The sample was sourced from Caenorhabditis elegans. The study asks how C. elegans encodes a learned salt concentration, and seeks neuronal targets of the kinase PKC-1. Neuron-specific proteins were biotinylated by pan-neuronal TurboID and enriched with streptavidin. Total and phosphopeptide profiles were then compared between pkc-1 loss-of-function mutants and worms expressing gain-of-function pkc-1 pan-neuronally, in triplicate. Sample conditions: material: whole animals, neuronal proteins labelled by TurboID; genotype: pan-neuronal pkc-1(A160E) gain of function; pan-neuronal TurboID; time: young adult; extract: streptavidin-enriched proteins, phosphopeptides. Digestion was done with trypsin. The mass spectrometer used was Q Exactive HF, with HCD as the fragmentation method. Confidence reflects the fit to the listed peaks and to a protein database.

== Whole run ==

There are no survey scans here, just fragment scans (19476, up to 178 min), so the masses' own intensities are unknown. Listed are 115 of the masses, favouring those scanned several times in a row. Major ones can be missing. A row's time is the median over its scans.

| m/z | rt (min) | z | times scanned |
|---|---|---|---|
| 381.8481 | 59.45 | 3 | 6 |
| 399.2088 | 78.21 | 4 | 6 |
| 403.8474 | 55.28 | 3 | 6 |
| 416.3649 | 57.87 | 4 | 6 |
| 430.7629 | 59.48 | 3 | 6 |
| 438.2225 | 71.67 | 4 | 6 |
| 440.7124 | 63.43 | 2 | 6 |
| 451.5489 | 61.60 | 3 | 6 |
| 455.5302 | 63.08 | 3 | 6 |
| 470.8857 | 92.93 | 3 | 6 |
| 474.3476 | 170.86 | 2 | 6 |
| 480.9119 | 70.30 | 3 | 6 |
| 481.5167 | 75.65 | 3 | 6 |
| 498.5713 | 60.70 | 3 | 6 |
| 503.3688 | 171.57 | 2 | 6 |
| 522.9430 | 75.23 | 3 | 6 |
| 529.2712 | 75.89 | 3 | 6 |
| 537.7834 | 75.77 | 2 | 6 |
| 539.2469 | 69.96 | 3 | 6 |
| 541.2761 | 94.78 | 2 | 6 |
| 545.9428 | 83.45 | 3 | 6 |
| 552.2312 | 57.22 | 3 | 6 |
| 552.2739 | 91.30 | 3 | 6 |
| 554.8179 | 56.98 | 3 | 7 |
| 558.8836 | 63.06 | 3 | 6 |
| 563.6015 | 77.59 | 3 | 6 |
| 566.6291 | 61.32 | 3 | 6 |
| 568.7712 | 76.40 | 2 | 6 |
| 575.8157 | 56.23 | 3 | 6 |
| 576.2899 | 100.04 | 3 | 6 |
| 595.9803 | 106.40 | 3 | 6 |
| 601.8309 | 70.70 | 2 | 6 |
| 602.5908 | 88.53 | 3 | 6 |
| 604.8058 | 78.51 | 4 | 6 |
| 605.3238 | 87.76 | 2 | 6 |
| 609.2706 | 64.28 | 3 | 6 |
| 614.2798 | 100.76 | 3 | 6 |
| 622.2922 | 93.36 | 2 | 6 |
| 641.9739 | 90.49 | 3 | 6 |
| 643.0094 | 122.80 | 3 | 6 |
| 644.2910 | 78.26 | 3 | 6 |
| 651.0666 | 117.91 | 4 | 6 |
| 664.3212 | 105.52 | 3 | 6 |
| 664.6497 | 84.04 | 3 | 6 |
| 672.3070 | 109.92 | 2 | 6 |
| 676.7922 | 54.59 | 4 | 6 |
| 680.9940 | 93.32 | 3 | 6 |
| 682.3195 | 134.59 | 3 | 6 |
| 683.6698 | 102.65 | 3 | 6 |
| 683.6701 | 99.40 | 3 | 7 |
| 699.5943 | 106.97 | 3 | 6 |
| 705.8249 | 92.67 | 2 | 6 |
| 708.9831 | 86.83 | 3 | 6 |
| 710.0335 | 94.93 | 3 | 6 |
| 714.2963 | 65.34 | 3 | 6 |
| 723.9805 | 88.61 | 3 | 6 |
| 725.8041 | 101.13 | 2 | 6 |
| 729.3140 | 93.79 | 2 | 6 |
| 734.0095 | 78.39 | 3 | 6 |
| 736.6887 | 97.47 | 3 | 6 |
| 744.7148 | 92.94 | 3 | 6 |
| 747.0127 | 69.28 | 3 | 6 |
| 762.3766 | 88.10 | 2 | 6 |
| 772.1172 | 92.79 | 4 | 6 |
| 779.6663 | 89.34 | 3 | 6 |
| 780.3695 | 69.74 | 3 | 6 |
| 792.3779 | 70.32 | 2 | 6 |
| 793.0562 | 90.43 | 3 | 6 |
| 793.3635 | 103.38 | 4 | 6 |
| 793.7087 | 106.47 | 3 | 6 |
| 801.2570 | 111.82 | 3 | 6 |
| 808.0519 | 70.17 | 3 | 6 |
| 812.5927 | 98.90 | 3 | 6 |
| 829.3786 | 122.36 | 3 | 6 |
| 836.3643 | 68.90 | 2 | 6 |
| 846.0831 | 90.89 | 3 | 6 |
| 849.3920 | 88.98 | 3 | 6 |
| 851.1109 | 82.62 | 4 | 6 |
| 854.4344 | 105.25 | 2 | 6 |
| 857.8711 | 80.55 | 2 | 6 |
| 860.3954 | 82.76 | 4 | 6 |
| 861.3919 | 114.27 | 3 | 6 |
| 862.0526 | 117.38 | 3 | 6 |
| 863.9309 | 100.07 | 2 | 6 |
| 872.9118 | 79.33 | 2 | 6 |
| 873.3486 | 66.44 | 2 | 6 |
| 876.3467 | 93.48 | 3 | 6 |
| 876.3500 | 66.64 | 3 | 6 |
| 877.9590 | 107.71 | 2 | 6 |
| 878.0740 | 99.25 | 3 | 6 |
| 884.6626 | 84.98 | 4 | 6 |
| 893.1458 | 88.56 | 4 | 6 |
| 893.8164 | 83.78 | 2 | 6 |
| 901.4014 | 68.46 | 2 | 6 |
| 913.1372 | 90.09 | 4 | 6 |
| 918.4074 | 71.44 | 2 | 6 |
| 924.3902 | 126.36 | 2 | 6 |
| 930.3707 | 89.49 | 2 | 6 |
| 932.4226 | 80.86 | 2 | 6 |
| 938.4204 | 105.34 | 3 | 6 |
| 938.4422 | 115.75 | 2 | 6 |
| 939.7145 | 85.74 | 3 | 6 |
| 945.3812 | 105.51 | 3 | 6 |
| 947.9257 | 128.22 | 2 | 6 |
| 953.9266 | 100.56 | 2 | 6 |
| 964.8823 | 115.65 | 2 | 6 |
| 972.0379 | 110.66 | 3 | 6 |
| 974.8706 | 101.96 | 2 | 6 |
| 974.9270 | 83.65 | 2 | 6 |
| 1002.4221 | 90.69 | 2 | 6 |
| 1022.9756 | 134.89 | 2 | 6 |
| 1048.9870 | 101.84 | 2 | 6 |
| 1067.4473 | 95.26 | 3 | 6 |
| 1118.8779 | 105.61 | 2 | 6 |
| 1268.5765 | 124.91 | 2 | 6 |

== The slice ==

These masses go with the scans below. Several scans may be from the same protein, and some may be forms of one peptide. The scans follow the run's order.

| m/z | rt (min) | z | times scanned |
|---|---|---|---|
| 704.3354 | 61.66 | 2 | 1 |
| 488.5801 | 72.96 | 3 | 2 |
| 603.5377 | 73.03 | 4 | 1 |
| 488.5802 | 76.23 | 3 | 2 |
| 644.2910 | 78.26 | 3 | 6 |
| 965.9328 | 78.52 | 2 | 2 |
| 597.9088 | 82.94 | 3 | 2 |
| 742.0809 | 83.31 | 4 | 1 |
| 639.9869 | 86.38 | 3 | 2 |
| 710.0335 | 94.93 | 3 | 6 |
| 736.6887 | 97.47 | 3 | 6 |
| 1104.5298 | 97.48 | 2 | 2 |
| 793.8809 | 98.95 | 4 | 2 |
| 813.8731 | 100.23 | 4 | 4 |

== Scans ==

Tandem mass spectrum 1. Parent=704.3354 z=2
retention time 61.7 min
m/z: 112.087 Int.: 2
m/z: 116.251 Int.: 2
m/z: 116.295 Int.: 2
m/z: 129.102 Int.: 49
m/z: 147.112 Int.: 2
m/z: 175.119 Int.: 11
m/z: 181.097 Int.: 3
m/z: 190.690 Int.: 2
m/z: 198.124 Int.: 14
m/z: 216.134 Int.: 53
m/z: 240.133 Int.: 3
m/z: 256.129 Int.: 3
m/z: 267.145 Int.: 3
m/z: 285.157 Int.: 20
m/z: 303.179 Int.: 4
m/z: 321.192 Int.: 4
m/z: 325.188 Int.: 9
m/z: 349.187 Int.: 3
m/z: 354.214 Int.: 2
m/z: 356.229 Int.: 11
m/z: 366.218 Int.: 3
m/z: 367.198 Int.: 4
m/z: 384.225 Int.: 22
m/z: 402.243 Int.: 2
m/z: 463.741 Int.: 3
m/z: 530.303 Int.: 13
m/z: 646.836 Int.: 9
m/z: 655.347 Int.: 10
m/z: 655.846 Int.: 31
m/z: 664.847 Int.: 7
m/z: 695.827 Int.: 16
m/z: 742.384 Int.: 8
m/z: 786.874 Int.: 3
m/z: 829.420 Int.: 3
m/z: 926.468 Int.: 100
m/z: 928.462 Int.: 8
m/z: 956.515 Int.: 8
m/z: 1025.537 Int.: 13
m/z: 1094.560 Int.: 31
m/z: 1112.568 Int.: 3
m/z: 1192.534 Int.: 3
Fragment annotation: 175.119 = y1 +R, 303.179 = y2 +Q, 402.243 = y3 +V, 530.303 = y4 +Q, 742.384 = y6 +PD, 829.420 = y7 +S, 926.468 = y8 +P, 463.741 = y8++, 1025.537 = y9 +V, 1192.534 = y10 +S(ph), 216.134 = b2 +SK, 1094.560 = y10-H3PO4, 198.124 = b2-H2O, 285.157 = b3-H3PO4, 384.225 = b4-H3PO4, 655.347 = p-H3PO4++, 695.827 = p-NH3++, 112.087 = imm. R-NH3
Best candidate: SKS(ph)VPSPDQVQR
Match confidence: good, 95%
Alternative assignments: S(ph)KSVPSPDQVQR [speculative, 5%]
The fragments leave the site open.

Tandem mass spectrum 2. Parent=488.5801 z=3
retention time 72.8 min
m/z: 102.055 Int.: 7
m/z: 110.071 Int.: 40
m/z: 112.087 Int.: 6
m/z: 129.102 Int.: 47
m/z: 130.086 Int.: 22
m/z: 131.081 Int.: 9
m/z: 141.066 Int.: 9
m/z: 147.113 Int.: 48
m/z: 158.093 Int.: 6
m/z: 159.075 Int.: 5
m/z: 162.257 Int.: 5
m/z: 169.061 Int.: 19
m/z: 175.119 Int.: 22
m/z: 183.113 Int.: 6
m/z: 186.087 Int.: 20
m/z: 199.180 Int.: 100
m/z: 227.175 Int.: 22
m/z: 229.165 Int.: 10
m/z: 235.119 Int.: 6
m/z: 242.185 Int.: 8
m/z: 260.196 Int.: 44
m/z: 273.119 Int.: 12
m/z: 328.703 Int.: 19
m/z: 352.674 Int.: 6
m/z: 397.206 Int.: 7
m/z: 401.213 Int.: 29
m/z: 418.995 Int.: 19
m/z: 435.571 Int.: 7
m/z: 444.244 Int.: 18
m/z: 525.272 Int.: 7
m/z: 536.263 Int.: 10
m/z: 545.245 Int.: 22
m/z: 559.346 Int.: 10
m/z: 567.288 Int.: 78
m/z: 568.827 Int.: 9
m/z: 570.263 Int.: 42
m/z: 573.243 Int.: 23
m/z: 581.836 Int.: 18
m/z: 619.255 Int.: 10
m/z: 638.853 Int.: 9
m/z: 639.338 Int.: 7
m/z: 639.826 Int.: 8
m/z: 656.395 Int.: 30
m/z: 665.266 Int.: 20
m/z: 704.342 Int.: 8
Fragment annotation: 147.113 = y1 +K, 260.196 = y2 +I, 559.346 = y5 +GLE, 656.395 = y6 +P, 328.703 = y6++, 639.826 = y11++, 186.087 = b2 +AN, 273.119 = b3 +S, 129.102 = y1-H2O, 130.086 = y1-NH3, 242.185 = y2-H2O, 169.061 = b2-NH3, 158.093 = a2, 397.206 = internal PGLE, 102.055 = imm. E, 112.087 = imm. R-NH3
Best candidate: ANSRPTT(ph)PGLEIK
Match confidence: fair, 65%
Alternative assignments: ANSRPT(ph)TPGLEIK [speculative, 25%]; ANS(ph)RPTTPGLEIK [speculative, 5%]
The fragments leave the site open.

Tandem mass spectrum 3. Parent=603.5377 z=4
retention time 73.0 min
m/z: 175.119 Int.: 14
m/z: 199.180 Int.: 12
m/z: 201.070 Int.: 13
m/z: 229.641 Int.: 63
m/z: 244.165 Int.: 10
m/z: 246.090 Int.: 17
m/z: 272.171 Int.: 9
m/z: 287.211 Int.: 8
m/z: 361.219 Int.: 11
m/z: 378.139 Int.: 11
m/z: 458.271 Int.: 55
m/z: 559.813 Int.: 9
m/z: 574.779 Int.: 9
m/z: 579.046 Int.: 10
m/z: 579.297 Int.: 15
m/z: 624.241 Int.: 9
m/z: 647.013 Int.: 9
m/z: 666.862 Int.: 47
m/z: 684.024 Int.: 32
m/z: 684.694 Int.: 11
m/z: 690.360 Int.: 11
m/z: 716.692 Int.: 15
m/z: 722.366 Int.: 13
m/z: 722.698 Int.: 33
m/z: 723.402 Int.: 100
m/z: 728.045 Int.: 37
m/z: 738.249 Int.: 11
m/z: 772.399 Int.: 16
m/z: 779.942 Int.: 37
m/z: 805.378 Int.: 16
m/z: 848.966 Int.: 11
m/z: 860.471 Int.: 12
Fragment annotation: 175.119 = y1 +R, 361.219 = y3 +VS, 458.271 = y4 +P, 229.641 = y4++, 772.399 = y13++, 722.698 = y18+++, 246.090 = b2 +MN, 378.139 = b6++, 860.471 = y8-H3PO4, 666.862 = y12-H3PO4++, 723.402 = y13-H3PO4++, 779.942 = y14-H3PO4++, 738.249 = b6-NH3, 579.046 = p-H3PO4++++, 579.297 = p-H3PO4++++ 13C
Best candidate: MNEENHILSQTRPVS(ph)HPVSR
Match confidence: fair, 80%
Alternative assignments: none

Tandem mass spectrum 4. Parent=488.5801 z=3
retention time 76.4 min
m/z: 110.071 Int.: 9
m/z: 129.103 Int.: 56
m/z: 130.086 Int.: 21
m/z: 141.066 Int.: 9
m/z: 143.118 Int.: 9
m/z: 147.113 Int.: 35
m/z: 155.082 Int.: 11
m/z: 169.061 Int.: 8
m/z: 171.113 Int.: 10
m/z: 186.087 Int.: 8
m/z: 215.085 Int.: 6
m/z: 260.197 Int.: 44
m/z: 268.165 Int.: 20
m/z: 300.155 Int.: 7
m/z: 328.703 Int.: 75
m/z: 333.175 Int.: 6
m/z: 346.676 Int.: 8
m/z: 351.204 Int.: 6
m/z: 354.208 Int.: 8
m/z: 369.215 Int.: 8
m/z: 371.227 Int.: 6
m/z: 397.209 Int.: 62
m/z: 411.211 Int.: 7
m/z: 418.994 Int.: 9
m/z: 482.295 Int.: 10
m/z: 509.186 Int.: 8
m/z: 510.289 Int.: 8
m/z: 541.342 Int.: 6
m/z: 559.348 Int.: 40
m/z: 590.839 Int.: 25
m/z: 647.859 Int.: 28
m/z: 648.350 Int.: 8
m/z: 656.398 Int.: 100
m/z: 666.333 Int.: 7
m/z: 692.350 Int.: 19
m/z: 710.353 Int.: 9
Fragment annotation: 147.113 = y1 +K, 260.197 = y2 +I, 559.348 = y5 +GLE, 656.398 = y6 +P, 328.703 = y6++, 186.087 = b2 +AN, 509.186 = b4 +S(ph)R, 129.103 = y1-H2O, 130.086 = y1-NH3, 371.227 = y3-H2O, 590.839 = y11-H3PO4++, 647.859 = y12-H3PO4++, 169.061 = b2-NH3, 411.211 = b4-H3PO4, 710.353 = b7-H3PO4, 143.118 = internal GL-CO, 155.082 = internal PG, 171.113 = internal GL, 268.165 = internal PGL, 300.155 = internal PTT, 369.215 = internal TPGL, 397.209 = internal PTTP, 510.289 = internal PGLEI
Best candidate: ANS(ph)RPTTPGLEIK
Match confidence: good, 85%
Alternative assignments: ANSRPTT(ph)PGLEIK [speculative, 10%]; ANSRPT(ph)TPGLEIK [speculative, 5%]
The fragments leave the site open.

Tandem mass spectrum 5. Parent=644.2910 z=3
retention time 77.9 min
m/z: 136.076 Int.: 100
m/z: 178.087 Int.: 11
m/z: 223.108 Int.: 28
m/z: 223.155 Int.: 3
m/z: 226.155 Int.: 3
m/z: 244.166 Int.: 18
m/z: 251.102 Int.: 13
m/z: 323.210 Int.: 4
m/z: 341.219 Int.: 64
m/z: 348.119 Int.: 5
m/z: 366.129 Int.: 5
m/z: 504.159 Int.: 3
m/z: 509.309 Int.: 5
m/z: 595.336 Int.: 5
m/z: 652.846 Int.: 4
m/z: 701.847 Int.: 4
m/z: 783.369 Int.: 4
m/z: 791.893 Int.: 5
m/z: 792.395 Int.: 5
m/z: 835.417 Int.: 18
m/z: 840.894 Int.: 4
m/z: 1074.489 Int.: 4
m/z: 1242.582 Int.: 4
Fragment annotation: 244.166 = y2 +PK, 341.219 = y3 +P, 509.309 = y5 +PA, 701.847 = y13++, 783.369 = y14++ +Y, 840.894 = y15++ +D, 251.102 = b2 +YS, 366.129 = b3 +D, 226.155 = y2-H2O, 323.210 = y3-H2O, 595.336 = y12-H3PO4++, 652.846 = y13-H3PO4++, 791.893 = y15-H3PO4++, 835.417 = y16-H3PO4++, 348.119 = b3-H2O, 223.108 = a2, 136.076 = imm. Y, 792.395 = y15-H3PO4++ 13C
Best candidate: YSDYDGTSRLPS(ph)PAPPK
Match confidence: fair, 75%
Alternative assignments: YSDYDGTS(ph)RLPSPAPPK [speculative, 15%]; YSDYDGT(ph)SRLPSPAPPK [speculative, 10%]
The fragments leave the site open.

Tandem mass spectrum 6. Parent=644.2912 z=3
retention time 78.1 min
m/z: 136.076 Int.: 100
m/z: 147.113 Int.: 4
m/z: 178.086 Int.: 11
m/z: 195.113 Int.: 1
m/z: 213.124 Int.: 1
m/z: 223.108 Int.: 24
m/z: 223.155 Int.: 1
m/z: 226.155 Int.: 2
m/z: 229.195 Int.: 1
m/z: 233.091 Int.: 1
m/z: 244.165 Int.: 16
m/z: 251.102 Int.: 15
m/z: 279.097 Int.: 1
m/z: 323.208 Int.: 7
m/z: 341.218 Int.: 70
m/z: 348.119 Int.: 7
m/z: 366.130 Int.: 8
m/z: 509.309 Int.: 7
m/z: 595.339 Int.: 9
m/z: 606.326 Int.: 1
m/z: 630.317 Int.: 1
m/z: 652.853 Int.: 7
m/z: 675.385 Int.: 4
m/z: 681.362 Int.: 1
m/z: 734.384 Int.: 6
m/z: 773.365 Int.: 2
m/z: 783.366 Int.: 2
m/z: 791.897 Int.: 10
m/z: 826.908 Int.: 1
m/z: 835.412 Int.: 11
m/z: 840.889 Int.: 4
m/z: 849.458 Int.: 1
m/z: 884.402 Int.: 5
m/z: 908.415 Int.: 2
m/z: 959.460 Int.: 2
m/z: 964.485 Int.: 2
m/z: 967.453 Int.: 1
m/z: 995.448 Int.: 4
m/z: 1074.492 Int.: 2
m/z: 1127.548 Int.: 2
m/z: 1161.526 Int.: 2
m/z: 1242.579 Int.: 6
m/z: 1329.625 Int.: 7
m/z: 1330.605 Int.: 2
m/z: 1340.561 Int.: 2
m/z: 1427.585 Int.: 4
Fragment annotation: 147.113 = y1 +K, 244.165 = y2 +P, 341.218 = y3 +P, 509.309 = y5 +PA, 773.365 = y7 +PS(ph), 783.366 = y14++, 840.889 = y15++ +D, 884.402 = y16++ +S, 251.102 = b2 +YS, 366.130 = b3 +D, 226.155 = y2-H2O, 323.208 = y3-H2O, 675.385 = y7-H3PO4, 595.339 = y12-H3PO4++, 652.853 = y13-H3PO4++, 734.384 = y14-H3PO4++, 791.897 = y15-H3PO4++, 835.412 = y16-H3PO4++, 233.091 = b2-H2O, 348.119 = b3-H2O, 223.108 = a2, 195.113 = internal PP, 279.097 = internal DY, 136.076 = imm. Y
Best candidate: YSDYDGTSRLPS(ph)PAPPK
Match confidence: firm, 98%
Alternative assignments: none

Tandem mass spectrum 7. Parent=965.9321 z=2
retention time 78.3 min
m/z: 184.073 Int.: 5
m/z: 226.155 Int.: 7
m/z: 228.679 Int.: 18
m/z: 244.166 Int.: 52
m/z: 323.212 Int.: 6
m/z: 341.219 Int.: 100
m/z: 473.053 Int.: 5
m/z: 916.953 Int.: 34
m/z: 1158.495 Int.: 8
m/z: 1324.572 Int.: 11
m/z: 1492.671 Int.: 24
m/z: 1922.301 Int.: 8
Fragment annotation: 244.166 = y2 +PK, 341.219 = y3 +P, 1158.495 = b10, 226.155 = y2-H2O, 1324.572 = b12-H3PO4, 1492.671 = b14-H3PO4, 916.953 = p-H3PO4++
Best candidate: YSDYDGTSRLPS(ph)PAPPK
Match confidence: fair, 80%
Alternative assignments: none

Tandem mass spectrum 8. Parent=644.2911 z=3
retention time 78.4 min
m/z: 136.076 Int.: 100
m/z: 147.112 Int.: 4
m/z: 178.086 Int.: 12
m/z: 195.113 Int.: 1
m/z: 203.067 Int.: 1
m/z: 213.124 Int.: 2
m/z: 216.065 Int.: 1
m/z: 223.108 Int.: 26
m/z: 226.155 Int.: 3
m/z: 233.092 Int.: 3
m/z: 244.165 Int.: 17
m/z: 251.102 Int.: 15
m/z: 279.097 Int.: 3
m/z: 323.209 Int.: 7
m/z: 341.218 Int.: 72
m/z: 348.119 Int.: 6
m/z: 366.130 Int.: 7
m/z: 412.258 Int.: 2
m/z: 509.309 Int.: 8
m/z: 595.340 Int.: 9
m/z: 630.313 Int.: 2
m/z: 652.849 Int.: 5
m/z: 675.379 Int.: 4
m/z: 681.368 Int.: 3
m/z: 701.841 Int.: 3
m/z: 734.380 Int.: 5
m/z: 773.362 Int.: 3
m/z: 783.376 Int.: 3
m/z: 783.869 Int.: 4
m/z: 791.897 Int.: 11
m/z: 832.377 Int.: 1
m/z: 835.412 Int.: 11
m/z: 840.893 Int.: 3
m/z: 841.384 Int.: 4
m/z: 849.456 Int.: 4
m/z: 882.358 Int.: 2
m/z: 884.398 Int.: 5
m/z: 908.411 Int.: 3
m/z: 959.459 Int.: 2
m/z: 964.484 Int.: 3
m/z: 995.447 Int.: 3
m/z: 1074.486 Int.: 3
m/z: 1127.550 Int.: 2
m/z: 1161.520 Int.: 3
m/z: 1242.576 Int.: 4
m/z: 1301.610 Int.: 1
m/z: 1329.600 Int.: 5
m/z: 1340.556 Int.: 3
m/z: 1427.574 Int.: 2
The same precursor as scan 6 and at about the same time. Recurring here: scan 6's y1, y2, y3, y5, y7, y14++, y15++ and y16++.
Fragment annotation: 147.112 = y1 +K, 244.165 = y2 +P, 341.218 = y3 +P, 412.258 = y4 +A, 509.309 = y5 +P, 773.362 = y7 +PS(ph), 701.841 = y13++, 783.376 = y14++ +Y, 840.893 = y15++ +D, 884.398 = y16++ +S, 251.102 = b2 +YS, 366.130 = b3 +D, 226.155 = y2-H2O, 323.209 = y3-H2O, 675.379 = y7-H3PO4, 595.340 = y12-H3PO4++, 652.849 = y13-H3PO4++, 734.380 = y14-H3PO4++, 791.897 = y15-H3PO4++, 832.377 = y15-NH3++, 835.412 = y16-H3PO4++, 233.092 = b2-H2O, 348.119 = b3-H2O, 223.108 = a2, 195.113 = internal PP, 203.067 = internal SD, 279.097 = internal DY, 136.076 = imm. Y
Best candidate: YSDYDGTSRLPS(ph)PAPPK
Match confidence: firm, 98%
Alternative assignments: none

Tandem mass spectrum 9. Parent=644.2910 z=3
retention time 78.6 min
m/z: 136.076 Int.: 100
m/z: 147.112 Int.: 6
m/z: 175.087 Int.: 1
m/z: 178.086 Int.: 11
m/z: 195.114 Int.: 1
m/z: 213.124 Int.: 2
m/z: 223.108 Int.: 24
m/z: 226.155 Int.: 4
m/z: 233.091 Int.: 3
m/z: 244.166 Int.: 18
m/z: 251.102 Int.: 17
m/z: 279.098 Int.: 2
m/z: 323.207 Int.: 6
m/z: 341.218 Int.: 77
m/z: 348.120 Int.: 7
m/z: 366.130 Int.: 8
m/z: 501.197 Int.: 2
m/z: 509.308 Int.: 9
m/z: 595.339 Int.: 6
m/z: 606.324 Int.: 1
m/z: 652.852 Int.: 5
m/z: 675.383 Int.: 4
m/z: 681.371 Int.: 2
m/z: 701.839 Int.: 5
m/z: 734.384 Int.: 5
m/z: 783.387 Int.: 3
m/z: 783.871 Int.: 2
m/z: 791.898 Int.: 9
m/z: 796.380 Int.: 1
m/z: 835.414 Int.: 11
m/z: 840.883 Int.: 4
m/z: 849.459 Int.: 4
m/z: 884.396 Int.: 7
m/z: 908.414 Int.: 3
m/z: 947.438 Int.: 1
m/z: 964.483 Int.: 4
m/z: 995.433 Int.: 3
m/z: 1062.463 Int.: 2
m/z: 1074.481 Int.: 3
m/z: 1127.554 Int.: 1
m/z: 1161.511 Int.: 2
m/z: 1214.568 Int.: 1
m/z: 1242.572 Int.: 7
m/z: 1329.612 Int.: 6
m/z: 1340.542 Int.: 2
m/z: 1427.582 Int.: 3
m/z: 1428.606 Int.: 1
The same precursor as scan 8 and at about the same time. Recurring here: scan 8's b3, y1, y2, y3, y5, y13++, y15++ and y16++.
Fragment annotation: 147.112 = y1 +K, 244.166 = y2 +P, 341.218 = y3 +P, 509.308 = y5 +PA, 701.839 = y13++, 840.883 = y15++ +DY, 884.396 = y16++ +S, 251.102 = b2 +YS, 366.130 = b3 +D, 226.155 = y2-H2O, 323.207 = y3-H2O, 675.383 = y7-H3PO4, 595.339 = y12-H3PO4++, 652.852 = y13-H3PO4++, 734.384 = y14-H3PO4++, 791.898 = y15-H3PO4++, 835.414 = y16-H3PO4++, 233.091 = b2-H2O, 348.120 = b3-H2O, 223.108 = a2, 195.114 = internal PP, 279.098 = internal DY, 136.076 = imm. Y
Best candidate: YSDYDGTSRLPS(ph)PAPPK
Match confidence: good, 90%
Alternative assignments: YSDYDGTS(ph)RLPSPAPPK [speculative, 5%]
The fragments leave the site open.

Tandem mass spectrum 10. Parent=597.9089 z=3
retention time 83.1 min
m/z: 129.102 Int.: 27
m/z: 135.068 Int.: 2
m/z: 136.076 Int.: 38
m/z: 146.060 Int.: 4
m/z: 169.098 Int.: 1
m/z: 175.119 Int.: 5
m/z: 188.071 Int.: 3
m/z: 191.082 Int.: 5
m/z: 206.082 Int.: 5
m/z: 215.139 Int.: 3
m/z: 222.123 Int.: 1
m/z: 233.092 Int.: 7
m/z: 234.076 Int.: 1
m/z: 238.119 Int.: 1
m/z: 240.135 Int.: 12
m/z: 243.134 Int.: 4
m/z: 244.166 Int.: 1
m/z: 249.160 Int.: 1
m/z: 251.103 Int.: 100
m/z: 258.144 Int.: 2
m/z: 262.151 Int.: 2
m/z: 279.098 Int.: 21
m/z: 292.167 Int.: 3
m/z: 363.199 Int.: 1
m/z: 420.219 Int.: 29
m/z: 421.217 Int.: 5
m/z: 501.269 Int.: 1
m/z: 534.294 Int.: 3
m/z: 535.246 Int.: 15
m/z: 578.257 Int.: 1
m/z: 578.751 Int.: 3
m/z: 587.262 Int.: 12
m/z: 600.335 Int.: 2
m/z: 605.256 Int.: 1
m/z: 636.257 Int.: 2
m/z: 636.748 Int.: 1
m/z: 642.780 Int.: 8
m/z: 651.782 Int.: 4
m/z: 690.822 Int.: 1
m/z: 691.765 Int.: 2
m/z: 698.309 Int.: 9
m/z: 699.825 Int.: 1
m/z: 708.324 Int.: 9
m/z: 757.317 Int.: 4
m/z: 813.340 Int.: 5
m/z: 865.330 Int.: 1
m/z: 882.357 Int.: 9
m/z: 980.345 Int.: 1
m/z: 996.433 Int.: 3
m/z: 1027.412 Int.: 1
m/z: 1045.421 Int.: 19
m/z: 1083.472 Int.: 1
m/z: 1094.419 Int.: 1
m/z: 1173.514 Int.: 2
Fragment annotation: 175.119 = y1 +R, 262.151 = y2 +S, 363.199 = y3 +T, 420.219 = y4 +G, 535.246 = y5 +D, 698.309 = y6 +Y, 813.340 = y7 +D, 980.345 = y8 +S(ph), 636.257 = y10++ +KY, 757.317 = y12++ +LE, 279.098 = b2 +DY, 1094.419 = b8, 882.357 = y8-H3PO4, 1045.421 = y9-H3PO4, 1173.514 = y10-H3PO4, 587.262 = y10-H3PO4++, 651.782 = y11-H3PO4++, 691.765 = y11-H2O++, 708.324 = y12-H3PO4++, 996.433 = b8-H3PO4, 251.103 = a2, 215.139 = internal LE-CO, 240.135 = internal EK-H2O, 243.134 = internal LE, 258.144 = internal EK, 292.167 = internal KY, 534.294 = internal YLEK, 136.076 = imm. Y
Best candidate: DYLEKYS(ph)DYDGTSR
Match confidence: firm, 99%
Alternative assignments: none

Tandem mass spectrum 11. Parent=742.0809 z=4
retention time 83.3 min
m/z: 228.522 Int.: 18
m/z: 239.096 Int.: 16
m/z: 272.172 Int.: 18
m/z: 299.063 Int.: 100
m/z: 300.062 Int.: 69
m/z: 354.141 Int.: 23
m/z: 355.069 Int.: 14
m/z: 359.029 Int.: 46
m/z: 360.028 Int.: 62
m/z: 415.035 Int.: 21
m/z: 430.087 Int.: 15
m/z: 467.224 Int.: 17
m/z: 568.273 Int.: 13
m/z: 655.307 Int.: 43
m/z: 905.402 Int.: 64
Fragment annotation: 568.273 = y4, 655.307 = y5 +S, 905.402 = y7 +YS, 354.141 = b3 +SEH, 467.224 = b4 +I
Best candidate: SEHIY(ph)DEPIHRTSTTNVYSSTYER
Match confidence: speculative, 35%
Alternative assignments: SEHIYDEPIHRTS(ph)TTNVYSSTYER [speculative, 5%]
The fragments leave the site open.

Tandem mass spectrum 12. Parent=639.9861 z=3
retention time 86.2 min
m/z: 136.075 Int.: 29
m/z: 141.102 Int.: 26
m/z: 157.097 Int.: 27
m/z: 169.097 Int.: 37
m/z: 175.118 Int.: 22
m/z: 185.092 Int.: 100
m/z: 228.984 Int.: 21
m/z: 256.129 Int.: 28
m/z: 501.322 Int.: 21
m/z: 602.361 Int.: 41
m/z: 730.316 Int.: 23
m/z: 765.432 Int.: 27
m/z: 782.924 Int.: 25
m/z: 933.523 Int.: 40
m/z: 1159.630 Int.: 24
Fragment annotation: 175.118 = y1 +R, 501.322 = y4 +VLN, 602.361 = y5 +T, 765.432 = y6 +Y, 933.523 = y8 +PA, 1159.630 = y10 +PE, 185.092 = b2 +SP, 256.129 = b3 +A, 782.924 = y14-H3PO4++, 157.097 = a2, 141.102 = internal PA-CO, 169.097 = internal PA, 730.316 = internal PPKT(ph)PE, 136.075 = imm. Y
Best candidate: SPAPPKT(ph)PEPAYTVLNR
Match confidence: firm, 99%
Alternative assignments: none

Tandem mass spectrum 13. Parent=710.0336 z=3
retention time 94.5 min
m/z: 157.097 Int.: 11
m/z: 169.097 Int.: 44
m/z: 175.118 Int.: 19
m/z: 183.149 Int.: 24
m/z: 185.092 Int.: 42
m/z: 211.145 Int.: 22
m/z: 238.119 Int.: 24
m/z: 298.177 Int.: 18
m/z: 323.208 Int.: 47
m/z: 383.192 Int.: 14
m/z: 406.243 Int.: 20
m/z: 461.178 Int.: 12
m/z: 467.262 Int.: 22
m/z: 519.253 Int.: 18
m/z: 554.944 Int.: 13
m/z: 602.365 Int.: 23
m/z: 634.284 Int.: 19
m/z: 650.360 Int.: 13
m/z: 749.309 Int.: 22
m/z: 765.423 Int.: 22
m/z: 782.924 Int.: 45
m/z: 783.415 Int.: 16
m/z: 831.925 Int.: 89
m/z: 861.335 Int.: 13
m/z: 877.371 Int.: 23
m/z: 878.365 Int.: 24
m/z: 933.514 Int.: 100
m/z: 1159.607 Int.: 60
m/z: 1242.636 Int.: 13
Compared with scan 12, this peptide measures about 210.14 Da heavier. Recurring here: that scan's y1, y5, y6, y8 and y10.
Fragment annotation: 175.118 = y1 +R, 602.365 = y5, 765.423 = y6 +Y, 933.514 = y8 +PA, 467.262 = y8++, 1159.607 = y10 +PE, 831.925 = y14++, 211.145 = b2 +LP, 298.177 = b3 +S, 1242.636 = y11-H3PO4, 782.924 = y14-H3PO4++, 183.149 = a2, 157.097 = internal PS-CO, 169.097 = internal PA, 185.092 = internal PS, 323.208 = internal PPK
Best candidate: LPSPAPPKT(ph)PEPAYTVLNR
Match confidence: firm, 99%
Alternative assignments: none

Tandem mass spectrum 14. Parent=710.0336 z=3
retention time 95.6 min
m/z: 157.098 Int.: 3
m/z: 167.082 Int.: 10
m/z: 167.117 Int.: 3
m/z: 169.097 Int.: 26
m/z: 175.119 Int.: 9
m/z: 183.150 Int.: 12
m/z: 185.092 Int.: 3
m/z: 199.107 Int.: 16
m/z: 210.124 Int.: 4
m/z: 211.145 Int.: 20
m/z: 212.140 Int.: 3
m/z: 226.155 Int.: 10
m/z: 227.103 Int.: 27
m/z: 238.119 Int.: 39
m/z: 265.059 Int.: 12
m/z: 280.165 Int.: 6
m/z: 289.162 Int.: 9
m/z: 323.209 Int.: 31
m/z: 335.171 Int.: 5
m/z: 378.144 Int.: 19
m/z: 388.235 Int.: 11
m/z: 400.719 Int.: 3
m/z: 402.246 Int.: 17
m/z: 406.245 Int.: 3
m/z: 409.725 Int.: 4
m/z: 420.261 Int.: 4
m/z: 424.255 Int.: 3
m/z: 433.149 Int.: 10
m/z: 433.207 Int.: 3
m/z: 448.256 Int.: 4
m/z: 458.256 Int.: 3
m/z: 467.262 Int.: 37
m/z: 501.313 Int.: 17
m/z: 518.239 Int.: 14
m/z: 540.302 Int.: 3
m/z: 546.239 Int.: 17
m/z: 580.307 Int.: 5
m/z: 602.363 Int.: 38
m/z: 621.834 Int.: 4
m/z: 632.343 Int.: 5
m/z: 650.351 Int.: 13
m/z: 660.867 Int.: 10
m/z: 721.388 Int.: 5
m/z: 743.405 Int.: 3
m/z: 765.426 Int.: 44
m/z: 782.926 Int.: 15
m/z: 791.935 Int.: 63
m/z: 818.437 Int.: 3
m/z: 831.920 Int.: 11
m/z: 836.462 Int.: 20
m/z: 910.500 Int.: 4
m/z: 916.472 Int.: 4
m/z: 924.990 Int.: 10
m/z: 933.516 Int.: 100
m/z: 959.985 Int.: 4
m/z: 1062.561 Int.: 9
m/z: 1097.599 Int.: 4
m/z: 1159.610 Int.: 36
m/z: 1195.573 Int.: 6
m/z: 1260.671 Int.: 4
The same precursor as scan 13. A modification may sit on another residue here, which would move the fragments between the two sites. Shared peaks include that scan's b2, y1, y5, y6, y8, y8++ and y10.
Fragment annotation: 175.119 = y1 +R, 289.162 = y2 +N, 402.246 = y3 +L, 501.313 = y4 +V, 602.363 = y5 +T, 765.426 = y6 +Y, 836.462 = y7 +A, 933.516 = y8 +P, 467.262 = y8++, 1062.561 = y9 +E, 1159.610 = y10 +P, 580.307 = y10++, 1260.671 = y11 +T, 743.405 = y13++ +PK, 791.935 = y14++ +P, 211.145 = b2 +LP, 378.144 = b3 +S(ph), 546.239 = b5 +PA, 1195.573 = b11, 409.725 = y7-H2O++, 458.256 = y8-H2O++, 621.834 = y11-H2O++, 782.926 = y14-H2O++, 910.500 = y17-H3PO4++, 280.165 = b3-H3PO4, 448.256 = b5-H3PO4, 1097.599 = b11-H3PO4, 183.150 = a2, 518.239 = a5, 169.097 = internal PA, 199.107 = internal TP, 226.155 = internal PK, 227.103 = internal PE, 265.059 = internal PS(ph), 323.209 = internal PPK, 424.255 = internal PPKT, 433.149 = internal PS(ph)PA, 433.207 = internal PAYT, 650.351 = internal PPKTPE
Best candidate: LPS(ph)PAPPKTPEPAYTVLNR
Match confidence: firm, 99%
Alternative assignments: none

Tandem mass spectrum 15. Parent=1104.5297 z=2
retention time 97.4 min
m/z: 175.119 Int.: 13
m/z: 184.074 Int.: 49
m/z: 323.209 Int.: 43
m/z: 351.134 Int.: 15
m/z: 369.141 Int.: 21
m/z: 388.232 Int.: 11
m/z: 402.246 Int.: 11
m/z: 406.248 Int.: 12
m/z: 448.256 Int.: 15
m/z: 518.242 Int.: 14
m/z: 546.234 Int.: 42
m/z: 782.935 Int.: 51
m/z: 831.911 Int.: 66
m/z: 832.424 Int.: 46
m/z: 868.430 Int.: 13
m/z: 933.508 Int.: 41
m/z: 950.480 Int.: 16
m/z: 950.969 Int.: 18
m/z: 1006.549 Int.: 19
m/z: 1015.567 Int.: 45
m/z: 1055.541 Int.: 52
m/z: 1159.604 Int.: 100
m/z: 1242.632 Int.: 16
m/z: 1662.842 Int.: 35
Relative to scan 13, this peptide measures about 79.97 Da heavier. Shared peaks include that scan's y1, y8, y10 and y14++.
Fragment annotation: 175.119 = y1 +R, 402.246 = y3 +LN, 933.508 = y8, 1159.604 = y10 +PE, 1662.842 = y14, 831.911 = y14++, 546.234 = b5, 868.430 = b8 +PPK, 1242.632 = y11-H3PO4, 782.935 = y14-H3PO4++, 950.480 = y17-H3PO4++, 448.256 = b5-H3PO4, 1055.541 = p-H3PO4++, 323.209 = internal PPK
Best candidate: LPS(ph)PAPPKT(ph)PEPAYTVLNR
Match confidence: good, 90%
Alternative assignments: none

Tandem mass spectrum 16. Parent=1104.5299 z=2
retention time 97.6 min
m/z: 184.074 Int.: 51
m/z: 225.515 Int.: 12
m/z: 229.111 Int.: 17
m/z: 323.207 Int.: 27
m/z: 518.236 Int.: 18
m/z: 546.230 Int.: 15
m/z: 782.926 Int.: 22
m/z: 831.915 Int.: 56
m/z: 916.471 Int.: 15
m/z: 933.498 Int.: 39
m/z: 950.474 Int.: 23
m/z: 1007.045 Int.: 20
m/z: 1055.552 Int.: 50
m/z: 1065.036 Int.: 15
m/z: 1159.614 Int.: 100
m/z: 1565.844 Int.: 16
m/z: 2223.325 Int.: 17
Same precursor as scan 15 and at about the same time. Shared peaks include scan 15's b5, y8, y10 and y14++.
Fragment annotation: 933.498 = y8, 1159.614 = y10 +PE, 831.915 = y14++, 546.230 = b5, 916.471 = y8-NH3, 782.926 = y14-H3PO4++, 950.474 = y17-H3PO4++, 518.236 = a5, 1055.552 = p-H3PO4++, 323.207 = internal PPK
Best candidate: LPS(ph)PAPPKT(ph)PEPAYTVLNR
Match confidence: tentative, 60%
Alternative assignments: none

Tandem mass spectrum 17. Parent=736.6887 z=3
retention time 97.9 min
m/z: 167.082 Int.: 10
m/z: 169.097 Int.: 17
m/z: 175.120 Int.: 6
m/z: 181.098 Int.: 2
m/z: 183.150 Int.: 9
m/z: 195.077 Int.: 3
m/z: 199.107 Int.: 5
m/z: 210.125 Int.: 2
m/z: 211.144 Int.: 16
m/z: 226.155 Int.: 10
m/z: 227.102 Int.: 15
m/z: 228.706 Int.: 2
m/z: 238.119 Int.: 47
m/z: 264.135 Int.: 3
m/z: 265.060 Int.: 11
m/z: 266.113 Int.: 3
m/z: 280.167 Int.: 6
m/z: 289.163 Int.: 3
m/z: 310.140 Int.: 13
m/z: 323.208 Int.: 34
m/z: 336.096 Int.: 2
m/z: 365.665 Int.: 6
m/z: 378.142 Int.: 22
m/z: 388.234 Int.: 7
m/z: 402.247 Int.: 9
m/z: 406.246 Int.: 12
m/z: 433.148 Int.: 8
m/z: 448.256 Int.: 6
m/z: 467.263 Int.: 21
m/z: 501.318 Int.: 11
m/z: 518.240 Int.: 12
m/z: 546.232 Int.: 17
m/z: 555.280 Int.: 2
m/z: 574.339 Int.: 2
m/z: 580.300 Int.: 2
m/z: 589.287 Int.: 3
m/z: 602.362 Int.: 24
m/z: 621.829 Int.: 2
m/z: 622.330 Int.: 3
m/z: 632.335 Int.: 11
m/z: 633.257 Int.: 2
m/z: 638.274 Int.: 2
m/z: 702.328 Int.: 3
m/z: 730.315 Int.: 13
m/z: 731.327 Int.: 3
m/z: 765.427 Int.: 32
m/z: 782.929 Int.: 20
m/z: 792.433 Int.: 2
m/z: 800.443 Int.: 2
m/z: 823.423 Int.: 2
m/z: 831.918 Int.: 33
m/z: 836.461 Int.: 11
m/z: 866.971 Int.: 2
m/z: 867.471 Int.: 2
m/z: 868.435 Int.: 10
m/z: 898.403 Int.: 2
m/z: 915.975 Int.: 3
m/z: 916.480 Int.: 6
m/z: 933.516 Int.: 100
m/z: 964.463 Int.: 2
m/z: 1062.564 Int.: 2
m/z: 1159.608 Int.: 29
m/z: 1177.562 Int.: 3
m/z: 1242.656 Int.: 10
The same neutral mass as scan 15, at another charge. Shared peaks include scan 15's b5, b8, y1, y3, y8, y10 and y14++.
Fragment annotation: 175.120 = y1 +R, 289.163 = y2 +N, 402.247 = y3 +L, 501.318 = y4 +V, 602.362 = y5 +T, 765.427 = y6 +Y, 836.461 = y7 +A, 933.516 = y8 +P, 467.263 = y8++, 1062.564 = y9 +E, 1159.608 = y10 +P, 580.300 = y10++, 831.918 = y14++, 915.975 = y16++ +PA, 211.144 = b2 +LP, 378.142 = b3 +S(ph), 546.232 = b5 +PA, 868.435 = b8 +PPK, 638.274 = b11++ +T(ph)PE, 916.480 = y8-NH3, 1242.656 = y11-H3PO4, 621.829 = y11-H3PO4++, 782.929 = y14-H3PO4++, 866.971 = y16-H3PO4++, 280.167 = b3-H3PO4, 448.256 = b5-H3PO4, 1177.562 = b11-H3PO4, 589.287 = b11-H3PO4++, 183.150 = a2, 518.240 = a5, 169.097 = internal PA, 199.107 = internal PE-CO, 226.155 = internal PK, 227.102 = internal PE, 265.060 = internal PS(ph), 323.208 = internal PPK, 336.096 = internal S(ph)PA, 433.148 = internal PS(ph)PA, 730.315 = internal PPKT(ph)PE, 622.330 = y11-H3PO4++ 13C, 867.471 = y16-H3PO4++ 13C
Best candidate: LPS(ph)PAPPKT(ph)PEPAYTVLNR
Match confidence: firm, 99%
Alternative assignments: none

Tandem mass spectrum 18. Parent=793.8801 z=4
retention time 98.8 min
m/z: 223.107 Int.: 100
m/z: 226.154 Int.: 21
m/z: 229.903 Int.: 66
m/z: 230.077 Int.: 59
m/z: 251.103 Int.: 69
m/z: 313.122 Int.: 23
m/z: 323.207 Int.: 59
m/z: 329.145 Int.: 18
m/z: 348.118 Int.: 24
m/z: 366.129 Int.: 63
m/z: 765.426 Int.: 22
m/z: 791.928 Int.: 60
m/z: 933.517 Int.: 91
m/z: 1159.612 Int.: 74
Fragment annotation: 765.426 = y6, 933.517 = y8 +PA, 1159.612 = y10 +PE, 791.928 = y14++, 251.103 = b2 +YS, 366.129 = b3 +D, 348.118 = b3-H2O, 223.107 = a2, 226.154 = internal PK, 323.207 = internal PPK
Best candidate: YSDYDGTSRLPS(ph)PAPPKTPEPAYTVLNR
Match confidence: tentative, 40%
Alternative assignments: YSDYDGTS(ph)RLPSPAPPKTPEPAYTVLNR [speculative, 10%]; YSDYDGT(ph)SRLPSPAPPKTPEPAYTVLNR [speculative, 5%]
The fragments leave the site open.

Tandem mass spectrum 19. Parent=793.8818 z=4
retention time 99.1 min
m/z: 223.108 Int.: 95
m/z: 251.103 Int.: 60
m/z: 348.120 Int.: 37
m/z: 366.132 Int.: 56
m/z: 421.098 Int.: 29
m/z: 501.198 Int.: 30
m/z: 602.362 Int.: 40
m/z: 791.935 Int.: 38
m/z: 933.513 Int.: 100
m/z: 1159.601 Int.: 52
Fragment annotation: 602.362 = y5, 933.513 = y8 +PAY, 1159.601 = y10 +PE, 791.935 = y14++, 251.103 = b2 +YS, 366.132 = b3 +D, 348.120 = b3-H2O, 223.108 = a2
Best candidate: YSDYDGTSRLPS(ph)PAPPKTPEPAYTVLNR
Match confidence: tentative, 40%
Alternative assignments: YSDYDGTS(ph)RLPSPAPPKTPEPAYTVLNR [speculative, 10%]; YSDYDGT(ph)SRLPSPAPPKTPEPAYTVLNR [speculative, 5%]
The fragments leave the site open.

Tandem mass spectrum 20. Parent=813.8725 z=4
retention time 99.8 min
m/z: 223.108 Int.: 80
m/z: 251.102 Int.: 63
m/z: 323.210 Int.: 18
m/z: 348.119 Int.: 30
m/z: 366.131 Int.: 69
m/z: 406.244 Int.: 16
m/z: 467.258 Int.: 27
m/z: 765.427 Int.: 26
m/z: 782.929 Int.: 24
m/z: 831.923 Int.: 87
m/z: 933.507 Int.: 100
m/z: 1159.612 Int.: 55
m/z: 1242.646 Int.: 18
Against scan 15, this peptide measures about 1044.42 Da heavier. Shared peaks include scan 15's y8, y10 and y14++.
Fragment annotation: 765.427 = y6, 933.507 = y8 +PA, 467.258 = y8++, 1159.612 = y10 +PE, 831.923 = y14++, 251.102 = b2 +YS, 366.131 = b3 +D, 1242.646 = y11-H3PO4, 782.929 = y14-H3PO4++, 348.119 = b3-H2O, 223.108 = a2, 323.210 = internal PPK
Best candidate: YSDYDGTSRLPS(ph)PAPPKT(ph)PEPAYTVLNR
Match confidence: tentative, 60%
Alternative assignments: YSDYDGTS(ph)RLPSPAPPKT(ph)PEPAYTVLNR [speculative, 15%]; YSDYDGT(ph)SRLPSPAPPKT(ph)PEPAYTVLNR [speculative, 10%]
The fragments leave the site open.

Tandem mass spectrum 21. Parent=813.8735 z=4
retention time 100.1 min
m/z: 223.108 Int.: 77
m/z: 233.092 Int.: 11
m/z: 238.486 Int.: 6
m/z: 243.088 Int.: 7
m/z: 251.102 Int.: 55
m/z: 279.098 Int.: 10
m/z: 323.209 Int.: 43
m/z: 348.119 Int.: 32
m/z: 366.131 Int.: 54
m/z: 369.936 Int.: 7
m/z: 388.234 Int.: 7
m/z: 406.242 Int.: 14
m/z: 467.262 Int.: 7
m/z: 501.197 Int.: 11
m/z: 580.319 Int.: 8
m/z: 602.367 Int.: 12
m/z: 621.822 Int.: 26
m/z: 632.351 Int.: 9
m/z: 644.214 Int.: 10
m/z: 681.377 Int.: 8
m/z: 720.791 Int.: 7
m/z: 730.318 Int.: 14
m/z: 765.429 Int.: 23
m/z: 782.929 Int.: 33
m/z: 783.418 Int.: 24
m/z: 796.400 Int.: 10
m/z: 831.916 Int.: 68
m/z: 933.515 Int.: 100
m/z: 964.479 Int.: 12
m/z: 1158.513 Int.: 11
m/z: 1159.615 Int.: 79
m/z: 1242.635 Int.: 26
Relative to scan 15, the neutral mass is about 1044.42 Da heavier. Recurring here: that scan's y8, y10 and y14++.
Fragment annotation: 602.367 = y5, 765.429 = y6 +Y, 933.515 = y8 +PA, 467.262 = y8++, 1159.615 = y10 +PE, 580.319 = y10++, 831.916 = y14++, 251.102 = b2 +YS, 366.131 = b3 +D, 644.214 = b5 +YD, 1158.513 = b10, 1242.635 = y11-H3PO4, 621.822 = y11-H3PO4++, 782.929 = y14-H3PO4++, 233.092 = b2-H2O, 348.119 = b3-H2O, 223.108 = a2, 279.098 = internal DY, 323.209 = internal PPK, 730.318 = internal PPKT(ph)PE
Best candidate: YSDYDGTSRLPS(ph)PAPPKT(ph)PEPAYTVLNR
Match confidence: good, 85%
Alternative assignments: none

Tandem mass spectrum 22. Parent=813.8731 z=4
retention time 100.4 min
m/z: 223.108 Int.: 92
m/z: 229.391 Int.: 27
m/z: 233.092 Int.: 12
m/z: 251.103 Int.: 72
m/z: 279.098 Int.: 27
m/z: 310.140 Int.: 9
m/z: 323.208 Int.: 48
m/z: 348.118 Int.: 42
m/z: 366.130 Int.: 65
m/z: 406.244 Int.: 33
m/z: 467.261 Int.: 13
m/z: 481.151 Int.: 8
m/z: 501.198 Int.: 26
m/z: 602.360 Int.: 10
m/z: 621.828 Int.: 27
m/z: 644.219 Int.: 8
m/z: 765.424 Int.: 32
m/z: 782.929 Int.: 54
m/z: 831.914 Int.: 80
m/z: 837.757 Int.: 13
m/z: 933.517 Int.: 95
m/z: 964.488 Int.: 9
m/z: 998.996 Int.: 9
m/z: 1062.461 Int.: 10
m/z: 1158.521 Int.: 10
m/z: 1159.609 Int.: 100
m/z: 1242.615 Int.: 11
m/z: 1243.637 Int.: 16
The same precursor as scan 21 and at about the same time. The peaks in common include that scan's b3, b5, y5, y6, y8, y8++, y10 and y14++.
Fragment annotation: 602.360 = y5, 765.424 = y6 +Y, 933.517 = y8 +PA, 467.261 = y8++, 1159.609 = y10 +PE, 831.914 = y14++, 251.103 = b2 +YS, 366.130 = b3 +D, 644.219 = b5 +YD, 621.828 = y11-H3PO4++, 782.929 = y14-H3PO4++, 998.996 = y18-H3PO4++, 233.092 = b2-H2O, 348.118 = b3-H2O, 223.108 = a2, 279.098 = internal DY, 323.208 = internal PPK
Best candidate: YSDYDGTSRLPS(ph)PAPPKT(ph)PEPAYTVLNR
Match confidence: fair, 80%
Alternative assignments: YSDYDGTS(ph)RLPSPAPPKT(ph)PEPAYTVLNR [speculative, 5%]
The fragments leave the site open.

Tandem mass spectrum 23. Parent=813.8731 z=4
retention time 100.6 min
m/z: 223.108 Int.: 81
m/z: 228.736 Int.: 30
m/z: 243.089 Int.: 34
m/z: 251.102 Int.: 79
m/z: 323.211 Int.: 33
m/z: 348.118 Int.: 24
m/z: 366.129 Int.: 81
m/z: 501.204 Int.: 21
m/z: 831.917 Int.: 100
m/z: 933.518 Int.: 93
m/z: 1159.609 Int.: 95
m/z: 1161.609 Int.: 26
Fragment annotation: 933.518 = y8, 1159.609 = y10 +PE, 831.917 = y14++, 251.102 = b2 +YS, 366.129 = b3 +D, 348.118 = b3-H2O, 223.108 = a2
Best candidate: YSDYDGTSRLPS(ph)PAPPKT(ph)PEPAYTVLNR
Match confidence: tentative, 40%
Alternative assignments: YSDYDGTS(ph)RLPSPAPPKT(ph)PEPAYTVLNR [speculative, 10%]; YSDYDGT(ph)SRLPSPAPPKT(ph)PEPAYTVLNR [speculative, 5%]
The fragments leave the site open.

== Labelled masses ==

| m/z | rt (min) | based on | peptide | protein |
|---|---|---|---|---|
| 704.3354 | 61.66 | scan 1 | SKS(ph)VPSPDQVQR (site uncertain) | ifo-1 |
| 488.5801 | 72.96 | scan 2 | ANSRPTT(ph)PGLEIK (site uncertain) | ifo-1 |
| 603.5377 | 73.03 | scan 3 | MNEENHILSQTRPVS(ph)HPVSR (uncertain) | ifo-1, if the peptide is right |
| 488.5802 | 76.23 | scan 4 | ANS(ph)RPTTPGLEIK (site uncertain) | ifo-1 |
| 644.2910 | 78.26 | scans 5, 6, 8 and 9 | YSDYDGTSRLPS(ph)PAPPK | ifo-1 |
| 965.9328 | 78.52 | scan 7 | YSDYDGTSRLPS(ph)PAPPK (uncertain) | ifo-1, if the peptide is right |
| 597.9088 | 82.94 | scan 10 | DYLEKYS(ph)DYDGTSR | ifo-1 |
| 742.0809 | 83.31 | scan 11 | SEHIY(ph)DEPIHRTSTTNVYSSTYER (only a guess) | ifo-1, if the peptide is right |
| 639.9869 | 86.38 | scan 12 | SPAPPKT(ph)PEPAYTVLNR | ifo-1 |
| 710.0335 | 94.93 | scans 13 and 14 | LPS(ph)PAPPKTPEPAYTVLNR | ifo-1 |
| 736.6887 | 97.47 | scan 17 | LPS(ph)PAPPKT(ph)PEPAYTVLNR | ifo-1 |
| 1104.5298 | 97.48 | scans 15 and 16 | LPS(ph)PAPPKT(ph)PEPAYTVLNR | ifo-1 |
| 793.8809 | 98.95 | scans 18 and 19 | YSDYDGTSRLPS(ph)PAPPKTPEPAYTVLNR (only a guess) | ifo-1, if the peptide is right |
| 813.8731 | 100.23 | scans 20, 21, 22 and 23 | YSDYDGTSRLPS(ph)PAPPKT(ph)PEPAYTVLNR | ifo-1 |

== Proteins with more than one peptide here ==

- Scans 1, 2, 4, 5, 6, 8, 9, 10, 12, 13, 14, 15, 17, 20, 21 and 22: 7 peptides of Intermediate Filament Organize (ifo-1, Q20330). These scans cover residues 78-89, 393-425 and 803-815 of its 1292 residues. Scans 3, 7, 11, 16, 18, 19 and 23 may belong here too.